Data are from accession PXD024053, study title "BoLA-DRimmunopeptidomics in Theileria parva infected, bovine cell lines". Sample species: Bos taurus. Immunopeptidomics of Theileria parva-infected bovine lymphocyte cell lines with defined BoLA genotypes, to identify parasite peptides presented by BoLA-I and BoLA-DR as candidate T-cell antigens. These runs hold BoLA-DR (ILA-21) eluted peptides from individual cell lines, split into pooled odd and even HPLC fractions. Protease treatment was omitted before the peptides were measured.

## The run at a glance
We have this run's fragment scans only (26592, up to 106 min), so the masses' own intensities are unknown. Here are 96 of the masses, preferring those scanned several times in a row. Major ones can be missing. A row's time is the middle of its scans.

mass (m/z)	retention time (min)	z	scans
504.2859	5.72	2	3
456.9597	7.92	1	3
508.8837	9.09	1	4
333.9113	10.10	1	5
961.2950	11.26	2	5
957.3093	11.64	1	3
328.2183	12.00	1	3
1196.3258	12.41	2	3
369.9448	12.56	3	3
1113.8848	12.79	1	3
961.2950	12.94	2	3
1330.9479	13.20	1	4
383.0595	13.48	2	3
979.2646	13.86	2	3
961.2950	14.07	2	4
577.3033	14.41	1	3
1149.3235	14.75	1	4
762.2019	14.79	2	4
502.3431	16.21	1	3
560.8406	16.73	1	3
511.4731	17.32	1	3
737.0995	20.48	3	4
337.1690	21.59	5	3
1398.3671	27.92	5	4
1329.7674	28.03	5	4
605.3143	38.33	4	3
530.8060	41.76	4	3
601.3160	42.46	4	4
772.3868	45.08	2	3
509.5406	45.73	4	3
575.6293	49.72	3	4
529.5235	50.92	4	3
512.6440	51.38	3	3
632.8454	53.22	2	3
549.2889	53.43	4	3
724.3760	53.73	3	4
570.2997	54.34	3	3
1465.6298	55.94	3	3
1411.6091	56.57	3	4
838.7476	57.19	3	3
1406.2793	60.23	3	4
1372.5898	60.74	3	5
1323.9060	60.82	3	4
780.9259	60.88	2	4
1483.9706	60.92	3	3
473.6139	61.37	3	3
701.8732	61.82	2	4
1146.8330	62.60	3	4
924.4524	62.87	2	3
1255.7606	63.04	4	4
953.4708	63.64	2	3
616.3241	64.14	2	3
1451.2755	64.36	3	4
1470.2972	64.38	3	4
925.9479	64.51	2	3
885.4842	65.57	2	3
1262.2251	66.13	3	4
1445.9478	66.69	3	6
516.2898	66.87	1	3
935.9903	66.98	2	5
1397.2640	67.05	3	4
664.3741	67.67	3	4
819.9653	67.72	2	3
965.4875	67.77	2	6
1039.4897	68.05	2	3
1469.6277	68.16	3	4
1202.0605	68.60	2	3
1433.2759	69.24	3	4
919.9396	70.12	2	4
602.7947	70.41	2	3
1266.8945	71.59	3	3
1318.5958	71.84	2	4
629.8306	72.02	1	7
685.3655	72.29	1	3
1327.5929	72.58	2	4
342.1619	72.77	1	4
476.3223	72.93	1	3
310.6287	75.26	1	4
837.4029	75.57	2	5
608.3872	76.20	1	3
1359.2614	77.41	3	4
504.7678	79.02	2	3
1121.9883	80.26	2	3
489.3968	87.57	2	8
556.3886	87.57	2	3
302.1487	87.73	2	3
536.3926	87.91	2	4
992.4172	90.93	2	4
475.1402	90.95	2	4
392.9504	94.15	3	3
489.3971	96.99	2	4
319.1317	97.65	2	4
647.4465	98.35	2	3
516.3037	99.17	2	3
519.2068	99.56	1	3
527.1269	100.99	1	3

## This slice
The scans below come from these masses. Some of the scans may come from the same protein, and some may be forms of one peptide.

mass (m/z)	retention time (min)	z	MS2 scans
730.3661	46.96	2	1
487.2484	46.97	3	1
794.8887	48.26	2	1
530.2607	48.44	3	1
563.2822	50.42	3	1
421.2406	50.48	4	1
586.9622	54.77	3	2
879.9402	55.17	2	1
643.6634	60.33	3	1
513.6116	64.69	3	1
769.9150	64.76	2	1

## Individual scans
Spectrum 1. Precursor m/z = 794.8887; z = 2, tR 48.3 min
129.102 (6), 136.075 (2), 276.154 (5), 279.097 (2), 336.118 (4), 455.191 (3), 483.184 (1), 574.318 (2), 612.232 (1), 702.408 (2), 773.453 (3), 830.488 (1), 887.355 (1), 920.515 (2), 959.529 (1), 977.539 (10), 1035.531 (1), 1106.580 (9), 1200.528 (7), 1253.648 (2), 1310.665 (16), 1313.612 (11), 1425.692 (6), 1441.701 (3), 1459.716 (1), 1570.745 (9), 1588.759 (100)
Peak labels:
276.154,y2 +KE
574.318,y5 +GQI
702.408,y6 +K
773.453,y7 +A
920.515,y8 +F
977.539,y9 +G
1106.580,y10 +E
1253.648,y11 +F
1310.665,y12 +G
1425.692,y13 +D
279.097,b2 +YD
336.118,b3 +G
483.184,b4 +F
612.232,b5 +E
887.355,b8 +GFA
1200.528,b11 +KGQ
1313.612,b12 +I
1441.701,b13 +K
959.529,y9-H2O
455.191,a4
1588.759,p
136.075,immonium Y
Leading candidate: YDGFEGFAKGQIKE (prob. 99%)
From: ATP-dependent 6-phosphofructokinase (PFKP, E1BCW3)

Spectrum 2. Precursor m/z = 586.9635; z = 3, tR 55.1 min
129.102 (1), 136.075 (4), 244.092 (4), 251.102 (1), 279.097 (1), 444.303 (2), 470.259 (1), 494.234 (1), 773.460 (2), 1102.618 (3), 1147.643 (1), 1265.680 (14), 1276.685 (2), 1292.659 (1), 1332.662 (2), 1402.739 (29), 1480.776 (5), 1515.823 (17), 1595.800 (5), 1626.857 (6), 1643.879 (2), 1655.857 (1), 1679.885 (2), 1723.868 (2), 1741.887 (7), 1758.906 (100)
Compared with scan 1, this peptide measures about 170.11 Da heavier. Recurring here: scan 1's b2. Shifted by that mass: that scan's y9 to 1147.643 (y11 here), y10 to 1276.685 (y12 here), y12 to 1480.776 (y14 here), y13 to 1595.800 (y15 here).
Peak labels:
1147.643,y11
1276.685,y12 +E
1480.776,y14 +GF
1595.800,y15 +D
279.097,b2 +YD
251.102,a2
136.075,immonium Y
Leading candidate: YDGFEGFAKGQIKEIG (prob. 90%)
From: ATP-dependent 6-phosphofructokinase (PFKP, E1BCW3)
Apparently also in the isolation window: DQLHYVTELTDRIR, charge 3, m/z 586.98; its peaks: b2 244.092, y3 444.303, b4 494.234, y6 773.460, y9 1102.618, y10 1265.680, y11 1402.739, y12 1515.823, y13 1643.879

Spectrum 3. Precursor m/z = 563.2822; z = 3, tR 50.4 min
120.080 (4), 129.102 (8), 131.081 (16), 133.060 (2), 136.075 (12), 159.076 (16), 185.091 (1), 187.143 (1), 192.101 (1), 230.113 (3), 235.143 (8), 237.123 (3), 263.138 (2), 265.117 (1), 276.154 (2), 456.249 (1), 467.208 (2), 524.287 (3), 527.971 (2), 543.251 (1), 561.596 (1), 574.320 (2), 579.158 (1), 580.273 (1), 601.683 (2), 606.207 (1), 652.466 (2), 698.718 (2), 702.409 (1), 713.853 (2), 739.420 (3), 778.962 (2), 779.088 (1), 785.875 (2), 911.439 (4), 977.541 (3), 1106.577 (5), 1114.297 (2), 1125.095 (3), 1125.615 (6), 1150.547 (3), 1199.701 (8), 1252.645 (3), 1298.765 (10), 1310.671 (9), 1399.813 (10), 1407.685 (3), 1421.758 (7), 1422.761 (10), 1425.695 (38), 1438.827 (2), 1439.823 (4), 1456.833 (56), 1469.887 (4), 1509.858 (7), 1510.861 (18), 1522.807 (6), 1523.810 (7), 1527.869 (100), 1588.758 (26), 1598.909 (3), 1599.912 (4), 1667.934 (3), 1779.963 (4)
Against scan 1, the neutral mass is about 99.06 Da heavier. Shared peaks include scan 1's y2, y5, y6, y9, y10, y12 and y13.
Peak labels:
276.154,y2 +KE
574.320,y5 +GQI
702.409,y6 +K
977.541,y9 +GFA
1106.577,y10 +E
1310.671,y12 +GF
1425.695,y13 +D
1588.758,y14 +Y
263.138,b2 +VY
1407.685,y13-H2O
785.875,y14-H2O++
235.143,a2
120.080,immonium F
136.075,immonium Y
Leading candidate: VYDGFEGFAKGQIKE (prob. 99%)
From: ATP-dependent 6-phosphofructokinase (PFKP, E1BCW3)
Apparently also in the isolation window: SAAGTVAQIIRRKWE, charge 3, m/z 562.65; its peaks: b2 159.076, b3 230.113, y9 1199.701, y10 1298.765, y11 1399.813, y12 1456.833, y13 1527.869, y14 1598.909

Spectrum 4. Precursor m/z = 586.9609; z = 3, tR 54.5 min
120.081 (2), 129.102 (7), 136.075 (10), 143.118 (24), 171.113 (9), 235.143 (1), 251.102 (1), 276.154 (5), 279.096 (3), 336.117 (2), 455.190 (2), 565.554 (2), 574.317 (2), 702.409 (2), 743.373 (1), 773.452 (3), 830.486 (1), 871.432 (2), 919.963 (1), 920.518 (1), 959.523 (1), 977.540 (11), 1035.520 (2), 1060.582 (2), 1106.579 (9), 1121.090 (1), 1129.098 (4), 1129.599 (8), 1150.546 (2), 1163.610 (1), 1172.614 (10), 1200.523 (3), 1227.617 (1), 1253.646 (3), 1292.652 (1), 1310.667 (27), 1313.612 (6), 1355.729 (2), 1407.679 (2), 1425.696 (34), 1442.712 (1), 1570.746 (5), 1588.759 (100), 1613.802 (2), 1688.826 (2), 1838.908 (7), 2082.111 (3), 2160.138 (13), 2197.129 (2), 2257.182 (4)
Against scan 3, the neutral mass is about 71.04 Da heavier. Recurring here: that scan's y2, y5, y6, y9, y10, y12, y13 and y14.
Peak labels:
276.154,y2 +KE
574.317,y5 +GQI
702.409,y6 +K
773.452,y7 +A
920.518,y8 +F
977.540,y9 +G
1106.579,y10 +E
1253.646,y11 +F
1310.667,y12 +G
1425.696,y13 +D
1588.759,y14 +Y
171.113,b2 +AV
959.523,y9-H2O
1292.652,y12-H2O
1407.679,y13-H2O
1570.746,y14-H2O
143.118,a2
251.102,YD-CO internal
279.096,YD internal
336.117,YDG internal
120.081,immonium F
136.075,immonium Y
Leading candidate: AVYDGFEGFAKGQIKE (prob. 99%)
From: ATP-dependent 6-phosphofructokinase (PFKP, E1BCW3)

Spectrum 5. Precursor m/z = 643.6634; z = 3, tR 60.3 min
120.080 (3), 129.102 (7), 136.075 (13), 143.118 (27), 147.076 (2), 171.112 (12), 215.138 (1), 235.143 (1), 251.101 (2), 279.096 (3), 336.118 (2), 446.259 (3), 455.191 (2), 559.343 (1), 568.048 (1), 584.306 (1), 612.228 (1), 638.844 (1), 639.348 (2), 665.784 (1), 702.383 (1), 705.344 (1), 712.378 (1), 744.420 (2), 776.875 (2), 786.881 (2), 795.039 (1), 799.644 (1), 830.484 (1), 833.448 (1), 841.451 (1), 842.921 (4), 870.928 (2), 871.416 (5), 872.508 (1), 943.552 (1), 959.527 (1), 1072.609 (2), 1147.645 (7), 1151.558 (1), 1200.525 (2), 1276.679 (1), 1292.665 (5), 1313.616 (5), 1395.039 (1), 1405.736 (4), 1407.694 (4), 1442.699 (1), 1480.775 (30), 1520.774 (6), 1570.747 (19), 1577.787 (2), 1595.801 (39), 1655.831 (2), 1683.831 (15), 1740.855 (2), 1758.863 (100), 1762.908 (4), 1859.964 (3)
Compared with scan 2, this peptide measures about 170.10 Da heavier. The peaks in common include that scan's y11, y12, y14 and y15.
Peak labels:
446.259,y4
559.343,y5 +I
744.420,y7 +GQ
872.508,y8 +K
943.552,y9 +A
1147.645,y11 +GF
1276.679,y12 +E
638.844,y12++
712.378,y13++ +F
1480.775,y14 +G
1595.801,y15 +D
1758.863,y16 +Y
171.112,b2 +AV
1740.855,b16
870.928,b16++
1072.609,y10-H2O
1405.736,y13-H2O
1577.787,y15-H2O
871.416,y16-NH3++
143.118,a2
251.101,YD-CO internal
279.096,YD internal
336.118,YDG internal
120.080,immonium F
136.075,immonium Y
Leading candidate: AVYDGFEGFAKGQIKEIG (prob. 99%)
From: ATP-dependent 6-phosphofructokinase (PFKP, E1BCW3)

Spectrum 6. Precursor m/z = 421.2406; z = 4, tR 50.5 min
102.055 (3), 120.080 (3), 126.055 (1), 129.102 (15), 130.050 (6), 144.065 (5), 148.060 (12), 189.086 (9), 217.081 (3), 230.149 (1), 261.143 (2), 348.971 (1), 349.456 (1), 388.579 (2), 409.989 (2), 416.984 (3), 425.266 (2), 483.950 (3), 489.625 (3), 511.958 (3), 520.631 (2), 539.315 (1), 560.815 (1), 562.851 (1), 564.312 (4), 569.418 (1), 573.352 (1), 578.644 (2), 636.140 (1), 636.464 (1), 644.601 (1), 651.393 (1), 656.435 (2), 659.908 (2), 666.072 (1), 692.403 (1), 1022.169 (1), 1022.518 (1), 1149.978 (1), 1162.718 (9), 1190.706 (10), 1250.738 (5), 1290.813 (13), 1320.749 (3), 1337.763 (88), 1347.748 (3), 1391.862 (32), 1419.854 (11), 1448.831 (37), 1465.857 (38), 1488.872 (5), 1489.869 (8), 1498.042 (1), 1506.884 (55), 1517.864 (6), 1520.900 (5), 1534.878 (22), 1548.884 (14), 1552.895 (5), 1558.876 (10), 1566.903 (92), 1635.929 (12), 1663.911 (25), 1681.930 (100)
Peak labels:
148.060,y1 +E
261.143,y2 +L
564.312,y4 +RF
692.403,y5 +K
1250.738,y10
1337.763,y11 +S
1465.857,y12 +K
1566.903,y13 +T
217.081,b2 +DT
1534.878,b13
130.050,y1-H2O
560.815,y9-NH3++
1448.831,y12-NH3
1548.884,y13-H2O
1517.864,b13-NH3
189.086,a2
1506.884,a13
416.984,p-NH3++++
1681.930,p
230.149,TK internal
102.055,immonium E
120.080,immonium F
Leading candidate: DTKSIRAFAKRFLE (prob. 99%)
From: NADP-retinol dehydrogenase (RDH11, A0AAA9T8I6)

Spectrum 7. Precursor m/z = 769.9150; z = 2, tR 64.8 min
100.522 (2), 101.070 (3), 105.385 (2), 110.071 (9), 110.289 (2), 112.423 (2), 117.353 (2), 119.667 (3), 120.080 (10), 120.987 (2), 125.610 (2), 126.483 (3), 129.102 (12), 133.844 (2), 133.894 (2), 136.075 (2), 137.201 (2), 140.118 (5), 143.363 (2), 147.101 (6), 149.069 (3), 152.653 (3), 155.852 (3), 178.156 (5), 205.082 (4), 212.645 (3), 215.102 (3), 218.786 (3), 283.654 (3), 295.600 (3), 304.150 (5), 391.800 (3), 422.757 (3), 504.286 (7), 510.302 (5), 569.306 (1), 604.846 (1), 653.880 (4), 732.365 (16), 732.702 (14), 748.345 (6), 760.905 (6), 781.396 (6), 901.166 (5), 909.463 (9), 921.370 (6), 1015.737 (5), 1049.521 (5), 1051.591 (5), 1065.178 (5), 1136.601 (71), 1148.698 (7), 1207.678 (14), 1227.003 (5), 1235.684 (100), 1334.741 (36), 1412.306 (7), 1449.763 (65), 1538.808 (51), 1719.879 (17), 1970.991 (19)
Peak labels:
205.082,y2 +DA
304.150,y3 +V
1051.591,y9
781.396,b7
504.286,b9++ +II
1136.601,b10 +E
1235.684,b11 +V
1334.741,b12 +V
1449.763,b13 +D
1207.678,a11
760.905,p-H2O++
215.102,VD internal
110.071,immonium H
Leading candidate: TDSALHRIIEVVDA (prob. 98%)
From: ATP-dependent 6-phosphofructokinase (PFKP, E1BCW3)

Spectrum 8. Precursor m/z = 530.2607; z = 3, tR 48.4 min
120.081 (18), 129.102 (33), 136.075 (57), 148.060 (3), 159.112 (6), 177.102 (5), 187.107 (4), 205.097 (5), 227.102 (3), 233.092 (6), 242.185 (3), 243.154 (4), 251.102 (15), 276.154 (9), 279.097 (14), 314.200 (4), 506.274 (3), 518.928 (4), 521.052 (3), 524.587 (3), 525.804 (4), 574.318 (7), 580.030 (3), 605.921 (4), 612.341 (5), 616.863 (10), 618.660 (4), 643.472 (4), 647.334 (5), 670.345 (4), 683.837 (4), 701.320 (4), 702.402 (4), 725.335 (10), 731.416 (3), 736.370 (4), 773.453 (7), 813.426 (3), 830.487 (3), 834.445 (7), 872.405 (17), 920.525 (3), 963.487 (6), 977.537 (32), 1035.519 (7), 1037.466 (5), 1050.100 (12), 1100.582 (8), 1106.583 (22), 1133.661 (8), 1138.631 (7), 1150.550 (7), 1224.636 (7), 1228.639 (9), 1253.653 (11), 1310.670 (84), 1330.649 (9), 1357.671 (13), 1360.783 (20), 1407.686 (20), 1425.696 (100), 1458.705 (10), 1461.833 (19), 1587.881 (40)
The same neutral mass as scan 1, in a different charge state and at about the same time. Recurring here: scan 1's y5, y7, y8, y9, y10, y11, y12 and y13.
Peak labels:
148.060,y1 +E
276.154,y2 +K
574.318,y5 +GQI
773.453,y7 +AK
920.525,y8 +F
977.537,y9 +G
1106.583,y10 +E
1253.653,y11 +F
1310.670,y12 +G
1425.696,y13 +D
279.097,b2 +YD
1407.686,y13-H2O
251.102,a2
524.587,p-NH3+++
177.102,GF-CO internal
205.097,GF internal
242.185,IK internal
120.081,immonium F
136.075,immonium Y
Leading candidate: YDGFEGFAKGQIKE (prob. 99%)
From: ATP-dependent 6-phosphofructokinase (PFKP, E1BCW3)

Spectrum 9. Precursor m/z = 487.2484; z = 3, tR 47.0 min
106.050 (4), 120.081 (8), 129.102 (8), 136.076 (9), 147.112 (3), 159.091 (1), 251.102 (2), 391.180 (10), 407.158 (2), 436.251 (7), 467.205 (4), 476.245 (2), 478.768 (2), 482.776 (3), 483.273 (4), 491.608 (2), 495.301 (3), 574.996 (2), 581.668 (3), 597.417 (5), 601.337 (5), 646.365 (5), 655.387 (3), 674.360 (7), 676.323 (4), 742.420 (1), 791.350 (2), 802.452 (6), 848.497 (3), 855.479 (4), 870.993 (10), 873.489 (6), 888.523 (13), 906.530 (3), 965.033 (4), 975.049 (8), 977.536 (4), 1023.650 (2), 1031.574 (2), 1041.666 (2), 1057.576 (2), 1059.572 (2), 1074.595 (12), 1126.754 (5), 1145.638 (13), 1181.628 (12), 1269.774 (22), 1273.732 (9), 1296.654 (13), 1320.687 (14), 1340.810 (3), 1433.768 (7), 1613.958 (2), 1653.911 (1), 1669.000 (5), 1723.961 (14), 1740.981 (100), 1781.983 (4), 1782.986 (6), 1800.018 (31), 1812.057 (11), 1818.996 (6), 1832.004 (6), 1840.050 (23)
Against scan 8, the neutral mass is about 129.04 Da lighter. Shifted by that mass: that scan's y2 to 147.112 (y1 here), y9 to 848.497 (y8 here), y10 to 977.536 (y9 here), y12 to 1181.628 (y11 here), y13 to 1296.654 (y12 here).
Peak labels:
147.112,y1 +K
848.497,y8
977.536,y9 +E
1181.628,y11 +GF
1296.654,y12 +D
129.102,y1-H2O
251.102,a2
120.081,immonium F
136.076,immonium Y
Leading candidate: YDGFEGFAKGQIK (prob. 90%)
From: ATP-dependent 6-phosphofructokinase (PFKP, E1BCW3)
Apparently also in the isolation window: IRKNILRFLDAERDVS, charge 4, m/z 487.03; its peaks: y1 106.050, y4 476.245, y6 676.323, y7 791.350, b8 1041.666, b10 1269.774, y11 1320.687, b11 1340.810, y12 1433.768, b14 1740.981, y15 1832.004, b15 1840.050

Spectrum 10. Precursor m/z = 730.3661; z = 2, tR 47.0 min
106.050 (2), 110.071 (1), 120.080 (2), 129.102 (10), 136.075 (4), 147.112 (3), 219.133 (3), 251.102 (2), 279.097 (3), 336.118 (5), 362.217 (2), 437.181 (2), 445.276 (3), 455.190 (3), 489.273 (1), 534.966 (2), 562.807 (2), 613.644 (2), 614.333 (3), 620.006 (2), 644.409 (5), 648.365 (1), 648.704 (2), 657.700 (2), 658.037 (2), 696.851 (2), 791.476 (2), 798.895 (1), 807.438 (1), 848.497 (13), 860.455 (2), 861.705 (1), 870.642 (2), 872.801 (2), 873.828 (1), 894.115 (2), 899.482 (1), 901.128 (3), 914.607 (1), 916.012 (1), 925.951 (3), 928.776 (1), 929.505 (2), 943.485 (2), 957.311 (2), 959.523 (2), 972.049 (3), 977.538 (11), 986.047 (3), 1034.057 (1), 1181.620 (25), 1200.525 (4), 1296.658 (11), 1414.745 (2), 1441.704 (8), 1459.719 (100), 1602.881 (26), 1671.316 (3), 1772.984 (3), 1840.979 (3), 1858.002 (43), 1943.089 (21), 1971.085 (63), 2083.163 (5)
Same neutral mass as scan 9, in a different charge state and at about the same time. The peaks in common include that scan's y1, y8, y9, y11 and y12.
Peak labels:
147.112,y1 +K
445.276,y4 +GQI
644.409,y6 +AK
791.476,y7 +F
848.497,y8 +G
977.538,y9 +E
489.273,y9++
562.807,y10++ +F
1181.620,y11 +G
1296.658,y12 +D
279.097,b2 +YD
336.118,b3 +G
1200.525,b11
129.102,y1-H2O
959.523,y9-H2O
251.102,a2
1459.719,p
120.080,immonium F
136.075,immonium Y
Leading candidate: YDGFEGFAKGQIK (prob. 99%)
From: ATP-dependent 6-phosphofructokinase (PFKP, E1BCW3)

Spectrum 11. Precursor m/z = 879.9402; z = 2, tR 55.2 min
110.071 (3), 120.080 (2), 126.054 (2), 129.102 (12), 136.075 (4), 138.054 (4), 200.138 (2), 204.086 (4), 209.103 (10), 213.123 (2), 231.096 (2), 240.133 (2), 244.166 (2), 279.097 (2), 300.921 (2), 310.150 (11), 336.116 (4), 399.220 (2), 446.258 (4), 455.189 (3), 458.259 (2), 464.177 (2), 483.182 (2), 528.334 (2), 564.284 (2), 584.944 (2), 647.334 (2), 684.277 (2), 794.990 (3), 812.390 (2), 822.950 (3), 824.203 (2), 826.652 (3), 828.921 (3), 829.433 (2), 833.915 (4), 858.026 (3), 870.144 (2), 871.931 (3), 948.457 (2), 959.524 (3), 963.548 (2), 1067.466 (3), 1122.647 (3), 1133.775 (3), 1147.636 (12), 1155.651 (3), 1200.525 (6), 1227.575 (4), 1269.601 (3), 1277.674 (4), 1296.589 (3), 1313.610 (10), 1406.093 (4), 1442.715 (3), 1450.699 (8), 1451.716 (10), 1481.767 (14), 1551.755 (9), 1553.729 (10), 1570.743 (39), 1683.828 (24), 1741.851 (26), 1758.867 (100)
Compared with scan 5, this peptide measures about 170.10 Da lighter. The peaks in common include that scan's y4 and y11. Shifted by that mass: scan 5's b16 to 1570.743 (b14 here).
Peak labels:
446.258,y4
1147.636,y11
279.097,b2 +YD
336.116,b3 +G
483.182,b4 +F
1200.525,b11
1313.610,b12 +I
1570.743,b14 +KE
1683.828,b15 +I
1296.589,b12-NH3
1553.729,b14-NH3
455.189,a4
1758.867,p
120.080,immonium F
136.075,immonium Y
Leading candidate: YDGFEGFAKGQIKEIG (prob. 99%)
From: ATP-dependent 6-phosphofructokinase (PFKP, E1BCW3)

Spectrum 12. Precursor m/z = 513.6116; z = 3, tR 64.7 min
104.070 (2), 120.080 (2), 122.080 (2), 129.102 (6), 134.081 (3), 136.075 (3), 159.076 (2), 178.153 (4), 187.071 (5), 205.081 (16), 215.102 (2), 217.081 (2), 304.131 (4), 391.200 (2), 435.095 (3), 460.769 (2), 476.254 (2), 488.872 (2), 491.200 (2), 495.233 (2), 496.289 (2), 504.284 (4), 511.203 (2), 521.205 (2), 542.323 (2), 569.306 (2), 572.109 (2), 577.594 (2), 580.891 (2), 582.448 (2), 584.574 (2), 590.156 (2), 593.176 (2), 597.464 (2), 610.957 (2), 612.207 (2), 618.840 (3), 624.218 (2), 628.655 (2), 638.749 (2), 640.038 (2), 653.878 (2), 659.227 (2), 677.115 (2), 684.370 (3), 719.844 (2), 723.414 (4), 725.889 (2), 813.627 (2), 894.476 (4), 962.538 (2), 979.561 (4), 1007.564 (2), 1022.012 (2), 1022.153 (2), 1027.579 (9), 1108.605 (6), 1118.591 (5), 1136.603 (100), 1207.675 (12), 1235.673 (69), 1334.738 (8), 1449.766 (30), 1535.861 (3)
Same neutral mass as scan 7, at another charge and at about the same time. Shared peaks include scan 7's b9++, b10, b11, b12, b13 and y2.
Peak labels:
205.081,y2 +DA
217.081,b2 +TD
391.200,b7++
894.476,b8 +I
1007.564,b9 +I
504.284,b9++
1136.603,b10 +E
1235.673,b11 +V
1334.738,b12 +V
1449.766,b13 +D
187.071,y2-H2O
1118.591,b10-H2O
979.561,a9
1108.605,a10
1207.675,a11
159.076,SA internal
215.102,VD internal
Leading candidate: TDSALHRIIEVVDA (prob. 99%)
From: ATP-dependent 6-phosphofructokinase (PFKP, E1BCW3)

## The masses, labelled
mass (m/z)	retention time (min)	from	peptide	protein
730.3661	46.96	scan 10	YDGFEGFAKGQIK	PFKP
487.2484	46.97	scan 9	YDGFEGFAKGQIK	PFKP
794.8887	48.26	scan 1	YDGFEGFAKGQIKE	PFKP
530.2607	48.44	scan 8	YDGFEGFAKGQIKE	PFKP
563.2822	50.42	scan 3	VYDGFEGFAKGQIKE	PFKP
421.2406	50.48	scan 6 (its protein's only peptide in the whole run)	DTKSIRAFAKRFLE	RDH11 (rests on one peptide)
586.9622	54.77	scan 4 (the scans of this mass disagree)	AVYDGFEGFAKGQIKE	PFKP
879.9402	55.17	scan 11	YDGFEGFAKGQIKEIG	PFKP
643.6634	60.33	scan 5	AVYDGFEGFAKGQIKEIG	PFKP
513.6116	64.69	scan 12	TDSALHRIIEVVDA	PFKP
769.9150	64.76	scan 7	TDSALHRIIEVVDA	PFKP

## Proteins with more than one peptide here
- Scans 1, 2, 3, 4, 5, 7, 8, 9, 10, 11 and 12: 7 peptides of ATP-dependent 6-phosphofructokinase (PFKP, E1BCW3). These scans cover residues 306-319 and 564-581 of its 909 residues.